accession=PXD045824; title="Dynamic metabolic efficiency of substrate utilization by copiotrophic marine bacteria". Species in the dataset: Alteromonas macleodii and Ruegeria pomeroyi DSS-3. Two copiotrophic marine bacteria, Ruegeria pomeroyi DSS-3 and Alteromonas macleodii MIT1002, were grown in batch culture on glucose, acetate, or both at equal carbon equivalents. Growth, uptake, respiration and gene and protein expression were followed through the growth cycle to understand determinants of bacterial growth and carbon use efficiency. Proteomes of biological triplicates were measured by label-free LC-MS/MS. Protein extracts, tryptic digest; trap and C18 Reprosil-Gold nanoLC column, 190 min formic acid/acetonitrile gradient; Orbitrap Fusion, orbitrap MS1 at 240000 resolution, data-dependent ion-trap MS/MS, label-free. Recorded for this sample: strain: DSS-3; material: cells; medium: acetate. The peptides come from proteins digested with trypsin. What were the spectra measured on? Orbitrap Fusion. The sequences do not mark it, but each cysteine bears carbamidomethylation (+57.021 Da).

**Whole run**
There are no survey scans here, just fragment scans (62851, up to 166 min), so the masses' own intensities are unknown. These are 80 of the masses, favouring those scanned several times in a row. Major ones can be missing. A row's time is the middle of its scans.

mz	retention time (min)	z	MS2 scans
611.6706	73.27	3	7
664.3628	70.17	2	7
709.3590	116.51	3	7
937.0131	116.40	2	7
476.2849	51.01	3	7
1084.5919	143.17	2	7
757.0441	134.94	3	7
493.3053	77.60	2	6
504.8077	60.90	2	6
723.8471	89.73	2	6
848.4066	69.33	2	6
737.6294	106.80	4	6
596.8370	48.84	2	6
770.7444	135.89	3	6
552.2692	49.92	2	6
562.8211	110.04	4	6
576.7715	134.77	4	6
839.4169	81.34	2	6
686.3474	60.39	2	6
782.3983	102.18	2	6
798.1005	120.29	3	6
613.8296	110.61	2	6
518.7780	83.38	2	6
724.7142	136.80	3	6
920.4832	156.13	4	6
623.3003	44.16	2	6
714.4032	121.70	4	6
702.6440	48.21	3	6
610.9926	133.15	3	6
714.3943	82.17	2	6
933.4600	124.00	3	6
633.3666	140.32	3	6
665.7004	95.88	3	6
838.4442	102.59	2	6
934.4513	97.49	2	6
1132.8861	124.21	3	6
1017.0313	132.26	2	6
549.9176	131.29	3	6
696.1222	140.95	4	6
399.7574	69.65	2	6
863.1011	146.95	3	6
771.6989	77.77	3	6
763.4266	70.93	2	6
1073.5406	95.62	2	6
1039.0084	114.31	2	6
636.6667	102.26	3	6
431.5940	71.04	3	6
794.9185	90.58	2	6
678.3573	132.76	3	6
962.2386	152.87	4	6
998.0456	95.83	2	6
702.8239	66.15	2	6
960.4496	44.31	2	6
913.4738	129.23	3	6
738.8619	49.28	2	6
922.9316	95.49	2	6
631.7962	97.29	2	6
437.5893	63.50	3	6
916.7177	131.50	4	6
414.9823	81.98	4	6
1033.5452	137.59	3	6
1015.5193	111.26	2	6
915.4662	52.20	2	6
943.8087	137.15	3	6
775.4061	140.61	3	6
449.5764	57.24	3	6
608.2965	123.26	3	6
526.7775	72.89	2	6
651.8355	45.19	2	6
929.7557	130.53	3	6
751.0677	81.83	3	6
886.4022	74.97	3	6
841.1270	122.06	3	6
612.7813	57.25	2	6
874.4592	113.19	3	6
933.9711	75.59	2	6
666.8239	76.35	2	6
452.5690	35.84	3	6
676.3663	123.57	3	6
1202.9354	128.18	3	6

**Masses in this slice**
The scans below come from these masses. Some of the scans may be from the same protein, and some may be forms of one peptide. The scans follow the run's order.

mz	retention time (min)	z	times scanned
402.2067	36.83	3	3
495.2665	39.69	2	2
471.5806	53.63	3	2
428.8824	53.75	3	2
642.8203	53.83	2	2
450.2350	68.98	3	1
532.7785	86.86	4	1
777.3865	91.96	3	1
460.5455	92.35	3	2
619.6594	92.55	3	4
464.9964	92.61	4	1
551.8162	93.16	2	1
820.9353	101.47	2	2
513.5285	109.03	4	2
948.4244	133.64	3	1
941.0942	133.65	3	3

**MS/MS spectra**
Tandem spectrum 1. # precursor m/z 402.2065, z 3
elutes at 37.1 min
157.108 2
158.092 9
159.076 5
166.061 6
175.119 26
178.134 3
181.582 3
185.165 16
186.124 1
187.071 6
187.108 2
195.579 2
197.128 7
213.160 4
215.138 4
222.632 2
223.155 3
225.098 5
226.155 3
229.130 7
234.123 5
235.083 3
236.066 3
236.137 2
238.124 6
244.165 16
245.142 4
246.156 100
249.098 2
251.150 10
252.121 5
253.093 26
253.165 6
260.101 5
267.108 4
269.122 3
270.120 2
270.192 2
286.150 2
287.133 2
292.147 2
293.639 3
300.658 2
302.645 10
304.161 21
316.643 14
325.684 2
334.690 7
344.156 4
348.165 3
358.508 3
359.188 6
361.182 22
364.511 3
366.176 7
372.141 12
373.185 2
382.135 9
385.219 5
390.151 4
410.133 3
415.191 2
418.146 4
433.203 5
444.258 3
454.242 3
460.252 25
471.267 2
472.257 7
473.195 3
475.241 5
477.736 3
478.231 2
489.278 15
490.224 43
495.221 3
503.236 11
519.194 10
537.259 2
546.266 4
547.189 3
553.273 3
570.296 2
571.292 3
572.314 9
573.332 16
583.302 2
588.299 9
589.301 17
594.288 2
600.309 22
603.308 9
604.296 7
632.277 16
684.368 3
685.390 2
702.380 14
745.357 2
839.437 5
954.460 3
Ion assignments:
- 175.119: y1
- 246.156: y2
- 361.182: y3
- 460.252: y4
- 573.332: y5
- 702.380: y6
- 839.437: y7
- 954.460: y8
- 477.736: y8(2+)
- 546.266: y9(2+)
- 364.511: y9(3+)
- 251.150: b2
- 366.176: b3
- 503.236: b4
- 252.121: b4(2+)
- 632.277: b5
- 316.643: b5(2+)
- 745.357: b6
- 373.185: b6(2+)
- 157.108: y1-H2O
- 158.092: y1-NH3
- 229.130: y2-NH3
- 344.156: y3-NH3
- 684.368: y6-H2O
- 537.259: y9-H2O(2+)
- 348.165: b3-H2O
- 223.155: a2
- 475.241: a4
- 159.076: internal DA-CO
- 185.165: internal IV-CO
- 187.071: internal DA
- 213.160: internal IV
- 225.098: internal HD-CO
- 249.098: internal HE-H2O
- 253.093: internal HD
- 267.108: internal HE
- 382.135: internal DHE
- 390.151: internal HDH
- 495.221: internal DHEI
- 519.194: internal HDHE
Rank 1: LHDHEIVDAR 99%
Apparently also in the isolation window: LRDSQLGEER/3 at m/z 401.54, with b2 270.192, y2 304.161, b3 385.219, y3 433.203, y4 490.224, b5 600.309, y5 603.308

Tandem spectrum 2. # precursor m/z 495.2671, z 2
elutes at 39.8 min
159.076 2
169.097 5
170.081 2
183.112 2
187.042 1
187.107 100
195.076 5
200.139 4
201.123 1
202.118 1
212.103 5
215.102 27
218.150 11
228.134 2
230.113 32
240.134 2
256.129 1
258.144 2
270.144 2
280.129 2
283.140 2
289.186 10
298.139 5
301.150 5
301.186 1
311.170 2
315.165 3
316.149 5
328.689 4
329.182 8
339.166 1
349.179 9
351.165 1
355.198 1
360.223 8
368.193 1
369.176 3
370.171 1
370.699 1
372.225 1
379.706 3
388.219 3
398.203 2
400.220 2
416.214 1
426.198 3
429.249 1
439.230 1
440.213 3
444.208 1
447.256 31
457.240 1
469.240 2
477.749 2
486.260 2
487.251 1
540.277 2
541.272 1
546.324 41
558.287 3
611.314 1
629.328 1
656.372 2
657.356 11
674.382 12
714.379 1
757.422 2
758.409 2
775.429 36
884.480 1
Ion assignments:
- 218.150: y2
- 289.186: y3
- 360.223: y4
- 447.256: y5
- 546.324: y6
- 674.382: y7
- 775.429: y8
- 388.219: y8(2+)
- 215.102: b2
- 316.149: b3
- 444.208: b4
- 200.139: y2-H2O
- 201.123: y2-NH3
- 429.249: y5-H2O
- 656.372: y7-H2O
- 657.356: y7-NH3
- 328.689: y7-H2O(2+)
- 329.182: y7-NH3(2+)
- 757.422: y8-H2O
- 758.409: y8-NH3
- 379.706: y8-NH3(2+)
- 298.139: b3-H2O
- 426.198: b4-H2O
- 187.107: a2
- 416.214: a4
- 486.260: parent-H2O(2+)
- 159.076: internal SA
- 202.118: internal TQ-CO
- 212.103: internal TQ-H2O
- 228.134: internal QV
- 230.113: internal TQ
- 240.134: internal VSA-H2O
- 258.144: internal VSA
- 301.150: internal SAAA
- 315.165: internal QVS
Rank 1: DVTQVSAAAK 99%

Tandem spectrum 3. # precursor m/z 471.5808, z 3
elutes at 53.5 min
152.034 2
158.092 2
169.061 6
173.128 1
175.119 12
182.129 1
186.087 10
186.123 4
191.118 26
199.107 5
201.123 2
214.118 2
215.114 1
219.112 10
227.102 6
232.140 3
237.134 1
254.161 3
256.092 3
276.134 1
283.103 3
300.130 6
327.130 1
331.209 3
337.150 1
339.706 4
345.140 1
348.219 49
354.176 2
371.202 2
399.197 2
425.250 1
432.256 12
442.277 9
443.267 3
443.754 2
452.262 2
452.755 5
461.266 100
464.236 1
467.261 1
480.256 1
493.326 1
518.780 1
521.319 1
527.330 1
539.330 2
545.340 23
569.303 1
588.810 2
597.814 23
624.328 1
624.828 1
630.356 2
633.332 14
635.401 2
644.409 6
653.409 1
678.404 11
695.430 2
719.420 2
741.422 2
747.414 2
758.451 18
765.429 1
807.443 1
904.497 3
Ion assignments:
- 175.119: y1
- 442.277: y4
- 695.430: y6
- 348.219: y6(2+)
- 461.266: y8(2+)
- 518.780: y9(2+)
- 569.303: y10(2+)
- 597.814: y11(2+)
- 633.332: y12(2+)
- 219.112: b2
- 276.134: b3
- 158.092: y1-NH3
- 425.250: y4-NH3
- 678.404: y6-NH3
- 339.706: y6-NH3(2+)
- 807.443: y7-NH3
- 904.497: y8-NH3
- 452.262: y8-H2O(2+)
- 452.755: y8-NH3(2+)
- 588.810: y11-H2O(2+)
- 624.328: y12-H2O(2+)
- 191.118: a2
- 199.107: internal PE-CO
- 227.102: internal PE
- 254.161: internal PR
- 345.140: internal AGTD
- 480.256: internal PEPR
- 521.319: internal PRPGL
- 624.828: y12-H2O(2+) iso1
Rank 1: FAGTDPEPRPGLR 99%
Apparently also in the isolation window: GQNVLTVGR/2 at m/z 472.27, with b2 186.087, y2 232.140, b3 300.130, y3 331.209, b4 399.197, y4 432.256, y5 545.340, y6 644.409, y7 758.451

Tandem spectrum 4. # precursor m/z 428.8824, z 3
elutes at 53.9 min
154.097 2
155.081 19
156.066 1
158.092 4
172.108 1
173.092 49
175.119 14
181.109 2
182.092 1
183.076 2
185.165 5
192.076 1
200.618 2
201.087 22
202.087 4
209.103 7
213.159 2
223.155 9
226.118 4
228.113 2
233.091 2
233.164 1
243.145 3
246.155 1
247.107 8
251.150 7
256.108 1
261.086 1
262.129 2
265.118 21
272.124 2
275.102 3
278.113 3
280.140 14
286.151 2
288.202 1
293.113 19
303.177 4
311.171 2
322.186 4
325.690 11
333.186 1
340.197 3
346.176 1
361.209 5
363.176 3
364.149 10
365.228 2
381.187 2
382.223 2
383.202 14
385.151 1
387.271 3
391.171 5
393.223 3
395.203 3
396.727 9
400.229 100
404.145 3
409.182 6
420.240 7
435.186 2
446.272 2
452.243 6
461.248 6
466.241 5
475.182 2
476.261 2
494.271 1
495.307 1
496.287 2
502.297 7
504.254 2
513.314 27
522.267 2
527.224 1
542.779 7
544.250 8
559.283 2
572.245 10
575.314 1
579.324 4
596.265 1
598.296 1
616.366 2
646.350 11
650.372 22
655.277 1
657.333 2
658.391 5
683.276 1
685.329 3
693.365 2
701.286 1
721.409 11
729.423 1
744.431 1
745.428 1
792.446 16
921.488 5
Ion assignments:
- 175.119: y1
- 246.155: y2
- 303.177: y3
- 400.229: y4
- 200.618: y4(2+)
- 513.314: y5
- 650.372: y6
- 325.690: y6(2+)
- 721.409: y7
- 361.209: y7(2+)
- 792.446: y8
- 396.727: y8(2+)
- 921.488: y9
- 461.248: y9(2+)
- 542.779: y10(2+)
- 201.087: b2
- 364.149: b3
- 158.092: y1-NH3
- 286.151: y3-NH3
- 383.202: y4-NH3
- 496.287: y5-NH3
- 452.243: y9-H2O(2+)
- 598.296: y11-H2O(2+)
- 183.076: b2-H2O
- 475.182: b4-H2O
- 173.092: a2
- 155.081: internal PG
- 181.109: internal AH-CO
- 209.103: internal AH
- 223.155: internal HI-CO
- 226.118: internal PGA
- 251.150: internal HI
- 265.118: internal EY-CO
- 272.124: internal EAA
- 275.102: internal EY-H2O
- 280.140: internal AAH
- 293.113: internal EY
- 322.186: internal AHI
- 393.223: internal AAHI
- 409.182: internal EAAH
- 435.186: internal YEAA
Rank 1: AEYEAAHIPGAR 99%

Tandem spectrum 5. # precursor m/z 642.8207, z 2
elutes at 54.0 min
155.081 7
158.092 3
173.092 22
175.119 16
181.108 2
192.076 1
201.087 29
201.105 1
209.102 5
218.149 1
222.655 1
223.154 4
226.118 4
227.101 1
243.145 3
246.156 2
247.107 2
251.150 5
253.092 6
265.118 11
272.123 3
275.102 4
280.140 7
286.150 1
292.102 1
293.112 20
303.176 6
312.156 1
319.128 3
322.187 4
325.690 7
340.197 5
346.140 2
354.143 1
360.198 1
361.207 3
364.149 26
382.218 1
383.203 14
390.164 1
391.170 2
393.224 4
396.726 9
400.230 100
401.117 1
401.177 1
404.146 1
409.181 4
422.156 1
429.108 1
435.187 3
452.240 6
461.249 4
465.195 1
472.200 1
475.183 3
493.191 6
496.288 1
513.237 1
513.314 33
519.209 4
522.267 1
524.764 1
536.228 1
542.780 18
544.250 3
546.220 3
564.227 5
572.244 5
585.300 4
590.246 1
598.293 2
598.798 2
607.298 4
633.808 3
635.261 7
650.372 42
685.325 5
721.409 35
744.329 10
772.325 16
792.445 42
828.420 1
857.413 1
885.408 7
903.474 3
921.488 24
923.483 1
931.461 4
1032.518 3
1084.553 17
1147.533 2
Same neutral mass as scan 4, in a different charge state and at about the same time. Shared peaks include scan 4's y6(2+), y7, y7(2+), y8, y8(2+), y9, y9(2+) and y10(2+).
Ion assignments:
- 175.119: y1
- 246.156: y2
- 303.176: y3
- 400.230: y4
- 513.314: y5
- 650.372: y6
- 325.690: y6(2+)
- 721.409: y7
- 361.207: y7(2+)
- 792.445: y8
- 396.726: y8(2+)
- 921.488: y9
- 461.249: y9(2+)
- 1084.553: y10
- 542.780: y10(2+)
- 607.298: y11(2+)
- 201.087: b2
- 364.149: b3
- 493.191: b4
- 564.227: b5
- 635.261: b6
- 772.325: b7
- 885.408: b8
- 158.092: y1-NH3
- 286.150: y3-NH3
- 382.218: y4-H2O
- 383.203: y4-NH3
- 496.288: y5-NH3
- 903.474: y9-H2O
- 452.240: y9-H2O(2+)
- 598.293: y11-H2O(2+)
- 346.140: b3-H2O
- 475.183: b4-H2O
- 546.220: b5-H2O
- 173.092: a2
- 465.195: a4
- 744.329: a7
- 857.413: a8
- 633.808: parent-H2O(2+)
- 155.081: internal PG
- 181.108: internal AH-CO
- 209.102: internal AH
- 223.154: internal HI-CO
- 226.118: internal PGA
- 251.150: internal HI
- 265.118: internal EY-CO
- 272.123: internal EAA
- 275.102: internal EY-H2O
- 280.140: internal AAH
- 293.112: internal EY
- 322.187: internal AHI
- 393.224: internal AAHI
- 404.146: internal EYE-H2O
- 409.181: internal EAAH
- 422.156: internal EYE
- 435.187: internal YEAA
- 598.798: y11-H2O(2+) iso1
Rank 1: AEYEAAHIPGAR 99%

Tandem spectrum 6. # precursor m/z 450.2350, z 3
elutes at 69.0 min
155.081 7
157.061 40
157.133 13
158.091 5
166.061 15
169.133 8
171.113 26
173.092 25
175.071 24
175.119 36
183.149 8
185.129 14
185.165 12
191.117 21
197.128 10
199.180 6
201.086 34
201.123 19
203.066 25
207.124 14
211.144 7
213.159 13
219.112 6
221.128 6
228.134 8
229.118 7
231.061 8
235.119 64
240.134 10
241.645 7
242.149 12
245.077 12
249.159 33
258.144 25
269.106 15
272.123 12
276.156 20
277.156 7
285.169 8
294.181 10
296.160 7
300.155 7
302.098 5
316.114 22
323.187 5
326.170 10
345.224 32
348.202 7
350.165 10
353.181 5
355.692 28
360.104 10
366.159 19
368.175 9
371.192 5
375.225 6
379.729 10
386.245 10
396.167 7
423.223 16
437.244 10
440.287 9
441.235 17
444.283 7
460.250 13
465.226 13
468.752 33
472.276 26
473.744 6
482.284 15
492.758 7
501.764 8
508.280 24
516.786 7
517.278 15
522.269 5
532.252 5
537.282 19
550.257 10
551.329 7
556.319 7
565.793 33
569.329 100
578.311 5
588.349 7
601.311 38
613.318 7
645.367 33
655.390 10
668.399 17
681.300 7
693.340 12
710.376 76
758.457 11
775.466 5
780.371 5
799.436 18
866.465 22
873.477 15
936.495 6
Ion assignments:
- 276.156: y2
- 375.225: y3
- 472.276: y4
- 569.329: y5
- 285.169: y5(2+)
- 668.399: y6
- 799.436: y7
- 936.495: y8
- 468.752: y8(2+)
- 517.278: y9(2+)
- 203.066: b2
- 550.257: b5
- 681.300: b6
- 780.371: b7
- 537.282: b10(2+)
- 258.144: y2-H2O
- 532.252: b5-H2O
- 175.071: a2
- 522.269: a5
- 294.181: internal VPP
- 326.170: internal DLP
- 348.202: internal LPH
- 366.159: internal PHM
- 368.175: internal HMV
- 423.223: internal PPVE
- 465.226: internal PHMV
Rank 1: SDLPHMVPPVEK 99%
Apparently also in the isolation window: YLAEDLGKDGIR/3 at m/z 450.57, with y1 175.119, b2 277.156, y3 345.224, y4 460.250, y5 588.349, y6 645.367, y8 873.477

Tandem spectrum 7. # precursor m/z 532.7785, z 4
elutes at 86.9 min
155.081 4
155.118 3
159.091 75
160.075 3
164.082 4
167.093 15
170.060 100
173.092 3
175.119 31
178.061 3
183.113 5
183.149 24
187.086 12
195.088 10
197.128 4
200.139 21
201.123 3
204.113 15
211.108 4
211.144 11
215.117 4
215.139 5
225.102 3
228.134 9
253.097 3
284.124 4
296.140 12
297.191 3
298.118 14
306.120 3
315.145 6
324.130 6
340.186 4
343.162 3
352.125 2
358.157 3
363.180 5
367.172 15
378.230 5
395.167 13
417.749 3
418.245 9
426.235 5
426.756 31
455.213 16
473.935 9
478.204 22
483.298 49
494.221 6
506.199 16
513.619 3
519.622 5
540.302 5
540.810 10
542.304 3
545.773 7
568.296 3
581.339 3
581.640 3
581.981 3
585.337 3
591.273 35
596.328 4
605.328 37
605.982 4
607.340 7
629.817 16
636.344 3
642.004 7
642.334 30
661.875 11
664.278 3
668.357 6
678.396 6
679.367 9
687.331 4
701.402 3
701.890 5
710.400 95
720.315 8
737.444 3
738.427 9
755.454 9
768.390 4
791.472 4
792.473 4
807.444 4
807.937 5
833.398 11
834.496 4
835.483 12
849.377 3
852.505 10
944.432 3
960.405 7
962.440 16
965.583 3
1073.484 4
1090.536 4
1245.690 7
Ion assignments:
- 175.119: y1
- 755.454: y6
- 378.230: y6(2+)
- 852.505: y7
- 426.756: y7(2+)
- 965.583: y8
- 483.298: y8(2+)
- 540.810: y9(2+)
- 605.328: y10(2+)
- 661.875: y11(2+)
- 710.400: y12(2+)
- 473.935: y12(3+)
- 519.622: y13(3+)
- 807.444: y14(2+)
- 581.640: y15(3+)
- 315.145: b2
- 687.331: b12(2+)
- 542.304: y4-NH3
- 737.444: y6-H2O
- 738.427: y6-NH3
- 834.496: y7-H2O
- 835.483: y7-NH3
- 417.749: y7-H2O(2+)
- 418.245: y7-NH3(2+)
- 596.328: y10-H2O(2+)
- 701.402: y12-H2O(2+)
- 701.890: y12-NH3(2+)
- 298.118: b2-NH3
- 395.167: b7-NH3(2+)
- 167.093: internal GH-CO
- 183.149: internal PI-CO
- 195.088: internal GH
- 197.128: internal PV
- 211.144: internal PI
- 306.120: internal EGH-H2O
- 324.130: internal EGH
- 340.186: internal PIE
- 358.157: internal IED
- 455.213: internal PIED
- 568.296: internal PIEDL
- 581.339: internal PVIRD
- 678.396: internal PPVIRD
- 159.091: imm W
Rank 1: WQAEGHPIEDLPPVIRDR 99%

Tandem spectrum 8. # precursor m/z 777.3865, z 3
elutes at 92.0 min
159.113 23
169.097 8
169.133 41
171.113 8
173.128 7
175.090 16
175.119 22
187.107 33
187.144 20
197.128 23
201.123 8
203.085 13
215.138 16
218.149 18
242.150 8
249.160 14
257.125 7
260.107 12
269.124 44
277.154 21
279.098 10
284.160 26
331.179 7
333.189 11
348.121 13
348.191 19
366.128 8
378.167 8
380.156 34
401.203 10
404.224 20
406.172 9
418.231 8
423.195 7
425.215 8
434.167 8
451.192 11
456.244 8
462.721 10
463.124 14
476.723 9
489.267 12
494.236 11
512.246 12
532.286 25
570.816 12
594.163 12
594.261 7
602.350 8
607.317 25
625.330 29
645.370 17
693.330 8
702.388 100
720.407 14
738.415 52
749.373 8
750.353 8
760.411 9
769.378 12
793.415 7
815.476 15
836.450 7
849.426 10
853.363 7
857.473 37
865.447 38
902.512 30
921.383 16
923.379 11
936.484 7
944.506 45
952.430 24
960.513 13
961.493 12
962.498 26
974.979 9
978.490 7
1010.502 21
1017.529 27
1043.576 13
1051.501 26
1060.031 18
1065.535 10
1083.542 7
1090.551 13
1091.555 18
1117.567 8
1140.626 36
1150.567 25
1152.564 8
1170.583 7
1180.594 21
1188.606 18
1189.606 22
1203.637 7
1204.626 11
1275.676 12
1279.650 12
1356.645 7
Ion assignments:
- 175.119: y1
- 404.224: y4
- 532.286: y5
- 645.370: y6
- 702.388: y7
- 815.476: y8
- 902.512: y9
- 1017.529: y10
- 1180.594: y11
- 203.085: b2
- 260.107: b3
- 853.363: b9
- 952.430: b10
- 476.723: b10(2+)
- 1051.501: b11
- 1150.567: b12
- 175.090: a2
- 348.121: internal YDS-H2O
- 366.128: internal YDS
- 378.167: internal VYD
Rank 1: AMGVGDGHQVVVYDSLGLQSAAR 99%

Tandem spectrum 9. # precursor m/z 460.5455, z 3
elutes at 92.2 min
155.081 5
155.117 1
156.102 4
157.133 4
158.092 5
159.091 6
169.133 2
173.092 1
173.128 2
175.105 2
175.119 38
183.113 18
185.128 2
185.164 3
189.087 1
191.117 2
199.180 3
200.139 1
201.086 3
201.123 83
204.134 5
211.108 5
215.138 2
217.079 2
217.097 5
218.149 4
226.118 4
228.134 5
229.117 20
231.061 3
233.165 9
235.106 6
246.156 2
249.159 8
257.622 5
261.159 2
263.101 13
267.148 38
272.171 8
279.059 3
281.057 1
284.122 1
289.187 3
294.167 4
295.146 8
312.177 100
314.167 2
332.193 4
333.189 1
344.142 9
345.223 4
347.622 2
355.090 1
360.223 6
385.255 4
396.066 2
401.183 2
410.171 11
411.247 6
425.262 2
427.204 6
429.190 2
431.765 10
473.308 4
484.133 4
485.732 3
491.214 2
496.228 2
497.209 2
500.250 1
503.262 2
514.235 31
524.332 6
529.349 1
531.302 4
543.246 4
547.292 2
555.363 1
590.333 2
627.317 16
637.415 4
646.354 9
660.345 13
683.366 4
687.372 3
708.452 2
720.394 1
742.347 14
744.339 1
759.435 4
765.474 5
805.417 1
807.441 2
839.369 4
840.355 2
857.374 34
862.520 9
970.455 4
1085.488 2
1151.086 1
Ion assignments:
- 175.119: y1
- 312.177: y2
- 427.204: y3
- 514.235: y4
- 257.622: y4(2+)
- 627.317: y5
- 314.167: y5(2+)
- 742.347: y6
- 857.374: y7
- 429.190: y7(2+)
- 970.455: y8
- 485.732: y8(2+)
- 1085.488: y9
- 543.246: y9(2+)
- 295.146: b2
- 410.171: b3
- 158.092: y1-NH3
- 294.167: y2-H2O
- 496.228: y4-H2O
- 497.209: y4-NH3
- 839.369: y7-H2O
- 840.355: y7-NH3
- 267.148: a2
- 173.128: internal IS-CO
- 183.113: internal IS-H2O
- 201.123: internal IS
- 229.117: internal DI
- 231.061: internal DD
- 235.106: internal FD-CO
- 263.101: internal FD
- 344.142: internal DID
- 491.214: internal FDID
Rank 1: FFDIDDISDHR 99%

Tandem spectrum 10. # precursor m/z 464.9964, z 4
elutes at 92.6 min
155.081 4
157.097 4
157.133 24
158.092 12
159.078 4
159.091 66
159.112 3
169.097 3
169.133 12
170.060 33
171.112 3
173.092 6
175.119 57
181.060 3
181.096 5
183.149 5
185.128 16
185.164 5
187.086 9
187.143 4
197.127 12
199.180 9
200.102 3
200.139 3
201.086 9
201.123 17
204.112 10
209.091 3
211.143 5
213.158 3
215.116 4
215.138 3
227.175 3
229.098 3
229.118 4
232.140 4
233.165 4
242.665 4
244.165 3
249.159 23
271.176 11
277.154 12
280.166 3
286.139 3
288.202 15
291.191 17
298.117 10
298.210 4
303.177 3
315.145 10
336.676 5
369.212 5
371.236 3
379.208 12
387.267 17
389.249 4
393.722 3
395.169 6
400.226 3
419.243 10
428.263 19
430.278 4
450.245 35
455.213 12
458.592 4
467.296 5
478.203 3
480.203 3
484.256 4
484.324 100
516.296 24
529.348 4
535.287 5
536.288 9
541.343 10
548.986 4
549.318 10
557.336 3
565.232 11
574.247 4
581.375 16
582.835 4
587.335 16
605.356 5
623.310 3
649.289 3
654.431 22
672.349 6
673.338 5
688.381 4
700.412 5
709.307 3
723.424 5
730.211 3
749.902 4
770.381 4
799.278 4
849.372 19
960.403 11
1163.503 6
Against scan 7, the neutral mass is about 271.13 Da lighter. Shared peaks include scan 7's b2 and y1. Moved by the same mass, divided by the ion's charge: scan 7's y6 to 484.324 (y4 here), y6(2+) to 242.665 (y4(2+) here), y7 to 581.375 (y5 here), y7(2+) to 291.191 (y5(2+) here).
Ion assignments:
- 175.119: y1
- 288.202: y2
- 387.267: y3
- 484.324: y4
- 242.665: y4(2+)
- 581.375: y5
- 291.191: y5(2+)
- 315.145: b2
- 709.307: b6
- 1163.503: b10
- 158.092: y1-NH3
- 271.176: y2-NH3
- 467.296: y4-NH3
- 298.117: b2-NH3
- 395.169: b7-NH3(2+)
- 455.213: internal PIED
- 159.091: imm W
Rank 1: WQAEGHPIEDLPPVIR 99%
Apparently also in the isolation window: QPVLDHLAPMLR/3 at m/z 463.93, with y3 419.243, y4 516.296, y5 587.335, y6 700.412

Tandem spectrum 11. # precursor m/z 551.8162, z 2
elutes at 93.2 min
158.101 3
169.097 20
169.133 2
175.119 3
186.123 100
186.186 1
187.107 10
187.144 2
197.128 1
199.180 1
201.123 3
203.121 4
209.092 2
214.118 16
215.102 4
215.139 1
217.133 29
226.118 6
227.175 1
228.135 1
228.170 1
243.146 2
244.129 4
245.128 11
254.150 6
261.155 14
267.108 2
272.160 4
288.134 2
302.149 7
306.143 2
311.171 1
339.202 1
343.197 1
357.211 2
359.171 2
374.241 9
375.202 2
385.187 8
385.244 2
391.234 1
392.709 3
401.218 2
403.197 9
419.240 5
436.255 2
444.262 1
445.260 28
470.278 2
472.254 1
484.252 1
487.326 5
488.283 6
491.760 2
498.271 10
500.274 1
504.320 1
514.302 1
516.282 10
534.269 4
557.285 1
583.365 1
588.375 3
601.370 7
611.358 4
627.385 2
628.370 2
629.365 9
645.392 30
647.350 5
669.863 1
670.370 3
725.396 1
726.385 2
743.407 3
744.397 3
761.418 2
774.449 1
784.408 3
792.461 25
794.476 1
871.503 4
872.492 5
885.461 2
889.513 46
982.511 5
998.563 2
Ion assignments:
- 261.155: y2
- 374.241: y3
- 487.326: y4
- 588.375: y5
- 645.392: y6
- 792.461: y7
- 889.513: y8
- 445.260: y8(2+)
- 214.118: b2
- 311.171: b3
- 243.146: y2-H2O
- 244.129: y2-NH3
- 357.211: y3-NH3
- 627.385: y6-H2O
- 628.370: y6-NH3
- 774.449: y7-H2O
- 871.503: y8-H2O
- 872.492: y8-NH3
- 436.255: y8-H2O(2+)
- 186.123: a2
- 169.133: internal VP-CO
- 187.144: internal TL-CO
- 197.128: internal VP
- 199.180: internal LL-CO
- 215.139: internal TL
- 217.133: internal PF-CO
- 227.175: internal LL
- 228.135: internal LN
- 245.128: internal PF
- 254.150: internal GTL-H2O
- 272.160: internal GTL
- 288.134: internal FGT-H2O
- 302.149: internal PFG
- 306.143: internal FGT
- 385.244: internal GTLL
- 401.218: internal VPFG
- 403.197: internal PFGT
- 516.282: internal PFGTL
- 629.365: internal PFGTLL
Rank 1: NVPFGTLLNK 99%
Apparently also in the isolation window: DVVKDLPTHLDLMR/3 at m/z 551.30, with y1 175.119, b2 215.102, y3 419.240, y4 534.269, y5 647.350, y6 784.408, y7 885.461, y8 982.511

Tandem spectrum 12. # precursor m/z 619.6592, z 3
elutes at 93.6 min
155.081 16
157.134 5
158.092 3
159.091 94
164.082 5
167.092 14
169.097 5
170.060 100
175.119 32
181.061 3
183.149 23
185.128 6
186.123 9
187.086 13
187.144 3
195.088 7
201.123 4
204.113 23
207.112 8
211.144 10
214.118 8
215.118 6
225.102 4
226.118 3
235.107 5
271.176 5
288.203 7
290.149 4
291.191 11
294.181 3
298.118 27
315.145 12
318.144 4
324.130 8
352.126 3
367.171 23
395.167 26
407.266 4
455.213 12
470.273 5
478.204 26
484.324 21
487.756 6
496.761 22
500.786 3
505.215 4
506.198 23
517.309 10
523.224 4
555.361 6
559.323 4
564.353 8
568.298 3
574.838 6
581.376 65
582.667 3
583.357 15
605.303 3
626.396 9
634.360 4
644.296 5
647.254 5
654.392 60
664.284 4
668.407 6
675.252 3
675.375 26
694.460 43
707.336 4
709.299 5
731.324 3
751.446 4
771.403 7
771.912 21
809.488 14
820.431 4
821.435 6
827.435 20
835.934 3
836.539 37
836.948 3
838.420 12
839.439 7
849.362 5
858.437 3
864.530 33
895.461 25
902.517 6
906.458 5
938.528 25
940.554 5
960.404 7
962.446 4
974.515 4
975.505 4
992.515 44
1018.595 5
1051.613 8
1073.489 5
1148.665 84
Same neutral mass as scan 10, in a different charge state. The peaks in common include scan 10's b2, b6, y1, y2, y4, y5 and y5(2+).
Ion assignments:
- 175.119: y1
- 288.203: y2
- 484.324: y4
- 581.376: y5
- 291.191: y5(2+)
- 694.460: y6
- 809.488: y7
- 938.528: y8
- 1051.613: y9
- 1148.665: y10
- 574.838: y10(2+)
- 771.912: y14(2+)
- 315.145: b2
- 709.299: b6
- 158.092: y1-NH3
- 271.176: y2-NH3
- 564.353: y5-NH3
- 517.309: y9-H2O(2+)
- 634.360: y11-H2O(2+)
- 827.435: y15-NH3(2+)
- 298.118: b2-NH3
- 395.167: b7-NH3(2+)
- 167.092: internal GH-CO
- 183.149: internal PI-CO
- 195.088: internal GH
- 211.144: internal PI
- 294.181: internal PPV
- 324.130: internal EGH
- 407.266: internal LPPV
- 455.213: internal PIED
- 568.298: internal PIEDL
- 159.091: imm W
Rank 1: WQAEGHPIEDLPPVIR 99%
Apparently also in the isolation window: RAELLAPLPGYGTGATLR/3 at m/z 619.35, with b4 470.273, b5 583.357, b6 654.392, y7 675.375, b7 751.446, b8 864.530, y9 895.461, y10 992.515

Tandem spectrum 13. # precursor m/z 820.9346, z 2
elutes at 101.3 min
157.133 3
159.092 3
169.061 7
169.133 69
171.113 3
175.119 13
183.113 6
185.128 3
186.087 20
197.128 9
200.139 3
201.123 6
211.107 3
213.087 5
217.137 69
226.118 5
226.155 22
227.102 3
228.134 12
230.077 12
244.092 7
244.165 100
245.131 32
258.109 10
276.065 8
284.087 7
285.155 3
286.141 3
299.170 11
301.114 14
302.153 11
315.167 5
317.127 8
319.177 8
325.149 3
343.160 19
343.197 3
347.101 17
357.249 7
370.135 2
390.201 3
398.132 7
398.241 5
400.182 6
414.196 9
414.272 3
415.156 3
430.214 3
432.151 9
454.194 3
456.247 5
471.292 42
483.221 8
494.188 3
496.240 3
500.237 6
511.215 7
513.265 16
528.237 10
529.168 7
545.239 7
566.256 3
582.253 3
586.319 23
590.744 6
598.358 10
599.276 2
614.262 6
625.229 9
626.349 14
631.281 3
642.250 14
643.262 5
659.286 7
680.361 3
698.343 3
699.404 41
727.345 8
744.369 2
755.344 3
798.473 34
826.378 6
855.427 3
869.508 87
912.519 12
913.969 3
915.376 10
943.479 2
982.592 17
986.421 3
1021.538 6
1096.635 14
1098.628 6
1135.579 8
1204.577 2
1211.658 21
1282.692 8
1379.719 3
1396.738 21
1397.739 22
Ion assignments:
- 244.165: y2
- 357.249: y3
- 414.272: y4
- 471.292: y5
- 586.319: y6
- 699.404: y7
- 798.473: y8
- 869.508: y9
- 982.592: y10
- 1096.635: y11
- 1211.658: y12
- 1396.738: y14
- 245.131: b2
- 302.153: b3
- 430.214: b4
- 545.239: b5
- 659.286: b6
- 226.155: y2-H2O
- 642.250: b6-NH3
- 755.344: b7-NH3
- 826.378: b8-NH3
- 217.137: a2
- 157.133: internal IA-CO
- 171.113: internal AV
- 185.128: internal IA
- 186.087: internal GQ
- 200.139: internal NI-CO
- 228.134: internal NI
- 230.077: internal DN
- 244.092: internal QD
- 286.141: internal LDG
- 299.170: internal NIA
- 301.114: internal GQD
- 317.127: internal MGQ
- 343.160: internal DNI
- 398.241: internal NIAV
- 414.196: internal DNIA
- 415.156: internal GQDN
- 432.151: internal MGQD
- 1397.739: y14 iso1
Rank 1: LMGQDNIAVLDGGLPK 99%

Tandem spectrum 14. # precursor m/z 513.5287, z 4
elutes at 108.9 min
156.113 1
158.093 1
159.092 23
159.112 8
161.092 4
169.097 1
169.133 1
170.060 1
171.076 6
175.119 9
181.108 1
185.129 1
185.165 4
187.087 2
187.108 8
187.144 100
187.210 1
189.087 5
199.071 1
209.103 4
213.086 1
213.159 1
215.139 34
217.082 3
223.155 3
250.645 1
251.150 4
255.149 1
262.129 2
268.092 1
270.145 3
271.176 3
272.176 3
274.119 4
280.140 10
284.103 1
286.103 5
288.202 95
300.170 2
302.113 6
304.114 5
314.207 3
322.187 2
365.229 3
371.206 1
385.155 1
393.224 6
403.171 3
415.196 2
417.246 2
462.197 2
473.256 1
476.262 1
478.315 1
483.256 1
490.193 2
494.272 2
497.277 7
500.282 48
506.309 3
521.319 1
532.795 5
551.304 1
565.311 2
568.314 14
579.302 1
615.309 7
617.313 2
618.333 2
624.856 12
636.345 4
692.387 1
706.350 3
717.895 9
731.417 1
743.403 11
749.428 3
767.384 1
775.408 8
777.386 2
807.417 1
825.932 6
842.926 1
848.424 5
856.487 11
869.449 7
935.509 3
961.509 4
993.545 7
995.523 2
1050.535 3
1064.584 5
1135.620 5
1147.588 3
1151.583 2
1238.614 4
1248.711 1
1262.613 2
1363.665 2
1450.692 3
Ion assignments:
- 175.119: y1
- 288.202: y2
- 500.282: y4
- 250.645: y4(2+)
- 615.309: y5
- 743.403: y6
- 856.487: y7
- 993.545: y8
- 497.277: y8(2+)
- 1064.584: y9
- 532.795: y9(2+)
- 1135.620: y10
- 568.314: y10(2+)
- 1248.711: y11
- 624.856: y11(2+)
- 717.895: y12(2+)
- 775.408: y13(2+)
- 825.932: y14(2+)
- 869.449: y15(2+)
- 215.139: b2
- 314.207: b3
- 617.313: b6
- 158.093: y1-NH3
- 271.176: y2-NH3
- 483.256: y4-NH3
- 187.144: a2
- 159.112: internal VS-CO
- 161.092: internal ST-CO
- 169.097: internal VS-H2O
- 171.076: internal ST-H2O
- 181.108: internal AH-CO
- 185.129: internal LA
- 185.165: internal LV-CO
- 187.108: internal VS
- 189.087: internal ST
- 199.071: internal TD-H2O
- 209.103: internal AH
- 213.086: internal DP
- 213.159: internal LV
- 217.082: internal TD
- 223.155: internal HL-CO
- 251.150: internal HL
- 272.176: internal WL-CO
- 274.119: internal DW-CO
- 280.140: internal AAH
- 286.103: internal STD-H2O
- 300.170: internal WL
- 302.113: internal DW
- 304.114: internal STD
- 322.187: internal AHL
- 371.206: internal WLA
- 393.224: internal LAAH
- 415.196: internal DWL
- 490.193: internal STDW
- 494.272: internal HLKD
- 159.092: imm W
Rank 1: TLVSTDWLAAHLKDPDLR 99%

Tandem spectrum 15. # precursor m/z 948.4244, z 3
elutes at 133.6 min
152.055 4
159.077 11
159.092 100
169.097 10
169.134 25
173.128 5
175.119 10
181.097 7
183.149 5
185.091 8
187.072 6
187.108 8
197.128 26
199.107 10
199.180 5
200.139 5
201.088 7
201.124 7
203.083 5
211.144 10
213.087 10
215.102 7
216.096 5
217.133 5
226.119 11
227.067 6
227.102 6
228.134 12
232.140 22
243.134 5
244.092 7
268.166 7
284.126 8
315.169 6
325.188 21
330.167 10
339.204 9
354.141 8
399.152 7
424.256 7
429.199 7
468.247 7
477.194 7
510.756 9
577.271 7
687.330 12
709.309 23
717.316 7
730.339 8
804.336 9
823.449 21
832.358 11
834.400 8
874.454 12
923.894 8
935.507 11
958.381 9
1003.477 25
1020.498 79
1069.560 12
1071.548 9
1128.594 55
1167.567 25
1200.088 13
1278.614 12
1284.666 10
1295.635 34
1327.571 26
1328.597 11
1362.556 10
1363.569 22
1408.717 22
Ion assignments:
- 709.309: y7
- 1020.498: y10
- 1167.567: y11
- 1295.635: y13
- 354.141: b3
- 717.316: b6
- 832.358: b7
- 1362.556: b12
- 1003.477: y10-NH3
- 1278.614: y13-NH3
- 958.381: b9-H2O
- 268.166: internal PVA
- 159.092: imm W
Rank 1: TDHSLYDGSWAEWGAFPTLPVATGEN and a sodium ion in place of a proton (+21.982 Da), position not fixed by the fragments 40%

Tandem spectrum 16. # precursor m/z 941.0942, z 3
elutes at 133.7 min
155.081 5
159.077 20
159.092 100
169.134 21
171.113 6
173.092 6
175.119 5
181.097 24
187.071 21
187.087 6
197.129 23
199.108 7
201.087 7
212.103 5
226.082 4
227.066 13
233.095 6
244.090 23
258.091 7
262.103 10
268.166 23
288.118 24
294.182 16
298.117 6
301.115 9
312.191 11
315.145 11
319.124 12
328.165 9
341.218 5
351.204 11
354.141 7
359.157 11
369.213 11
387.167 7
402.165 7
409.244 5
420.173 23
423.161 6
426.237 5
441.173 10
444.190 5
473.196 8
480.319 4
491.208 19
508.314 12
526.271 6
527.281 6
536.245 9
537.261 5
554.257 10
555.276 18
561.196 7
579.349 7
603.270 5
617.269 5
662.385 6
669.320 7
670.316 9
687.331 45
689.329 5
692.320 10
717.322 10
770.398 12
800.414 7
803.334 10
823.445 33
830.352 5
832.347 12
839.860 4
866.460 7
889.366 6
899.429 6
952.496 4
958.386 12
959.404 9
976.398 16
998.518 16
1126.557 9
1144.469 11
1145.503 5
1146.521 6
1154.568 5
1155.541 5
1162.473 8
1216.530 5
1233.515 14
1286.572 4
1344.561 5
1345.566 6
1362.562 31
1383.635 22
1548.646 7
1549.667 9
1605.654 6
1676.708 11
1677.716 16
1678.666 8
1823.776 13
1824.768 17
Ion assignments:
- 262.103: y2
- 319.124: y3
- 420.173: y4
- 491.208: y5
- 687.331: y7
- 800.414: y8
- 998.518: y10
- 354.141: b3
- 441.173: b4
- 554.257: b5
- 717.322: b6
- 832.347: b7
- 889.366: b8
- 976.398: b9
- 1162.473: b10
- 1233.515: b11
- 617.269: b11(2+)
- 1362.562: b12
- 1548.646: b13
- 1605.654: b14
- 803.334: b14(2+)
- 1676.708: b15
- 1823.776: b16
- 244.090: y2-H2O
- 301.115: y3-H2O
- 402.165: y4-H2O
- 473.196: y5-H2O
- 669.320: y7-H2O
- 423.161: b4-H2O
- 536.245: b5-H2O
- 958.386: b9-H2O
- 1144.469: b10-H2O
- 1344.561: b12-H2O
- 689.329: a6
- 155.081: internal AT-H2O
- 159.077: internal TG
- 169.134: internal PV-CO
- 171.113: internal VA
- 173.092: internal AT
- 181.097: internal PT-H2O
- 187.071: internal GE
- 197.129: internal PV
- 199.108: internal PT
- 201.087: internal AE
- 268.166: internal PVA
- 288.118: internal TGE
- 294.182: internal PTL-H2O
- 312.191: internal PTL
- 315.145: internal WGA
- 359.157: internal ATGE
- 369.213: internal PVAT
- 387.167: internal WAE
- 409.244: internal PTLP
- 426.237: internal PVATG
- 444.190: internal AEWG
- 508.314: internal PTLPV
- 555.276: internal PVATGE
- 579.349: internal PTLPVA
- 159.092: imm W
- 1345.566: b12-H2O iso1
- 1677.716: b15 iso1
- 1824.768: b16 iso1
Rank 1: TDHSLYDGSWAEWGAFPTLPVATGEN 99%

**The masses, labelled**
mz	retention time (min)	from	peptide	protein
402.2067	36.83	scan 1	LHDHEIVDAR	3-mercaptopyruvate sulfurtransferase (Q5LM45)
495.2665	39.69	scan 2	DVTQVSAAAK	3-mercaptopyruvate sulfurtransferase (Q5LM45)
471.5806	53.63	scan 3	FAGTDPEPRPGLR	3-mercaptopyruvate sulfurtransferase (Q5LM45)
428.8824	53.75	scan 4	AEYEAAHIPGAR	3-mercaptopyruvate sulfurtransferase (Q5LM45)
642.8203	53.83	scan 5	AEYEAAHIPGAR	3-mercaptopyruvate sulfurtransferase (Q5LM45)
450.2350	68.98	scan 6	SDLPHMVPPVEK	3-mercaptopyruvate sulfurtransferase (Q5LM45)
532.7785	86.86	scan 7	WQAEGHPIEDLPPVIRDR	3-mercaptopyruvate sulfurtransferase (Q5LM45)
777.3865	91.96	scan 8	AMGVGDGHQVVVYDSLGLQSAAR	3-mercaptopyruvate sulfurtransferase (Q5LM45)
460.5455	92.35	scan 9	FFDIDDISDHR	3-mercaptopyruvate sulfurtransferase (Q5LM45)
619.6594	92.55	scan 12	WQAEGHPIEDLPPVIR	3-mercaptopyruvate sulfurtransferase (Q5LM45)
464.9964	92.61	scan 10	WQAEGHPIEDLPPVIR	3-mercaptopyruvate sulfurtransferase (Q5LM45)
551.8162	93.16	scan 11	NVPFGTLLNK	3-mercaptopyruvate sulfurtransferase (Q5LM45)
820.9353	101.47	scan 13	LMGQDNIAVLDGGLPK	3-mercaptopyruvate sulfurtransferase (Q5LM45)
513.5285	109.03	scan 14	TLVSTDWLAAHLKDPDLR	3-mercaptopyruvate sulfurtransferase (Q5LM45)
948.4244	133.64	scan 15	TDHSLYDGSWAEWGAFPTLPVATGEN and a sodium ion in place of a proton (+21.982 Da), position not fixed by the fragments (only a guess)	3-mercaptopyruvate sulfurtransferase (Q5LM45), if the peptide is right
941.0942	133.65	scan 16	TDHSLYDGSWAEWGAFPTLPVATGEN	3-mercaptopyruvate sulfurtransferase (Q5LM45)

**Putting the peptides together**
- Scans 1, 2, 3, 4, 5, 6, 7, 8, 9, 10, 11, 12, 13, 14 and 16: 13 peptides of 3-mercaptopyruvate sulfurtransferase (SPO3719, Q5LM45). These scans cover residues 7-24, 41-75, 82-104, 111-144, 157-176, 181-193, 202-211 and 259-284 of its 284 residues. Scan 15 may belong here too.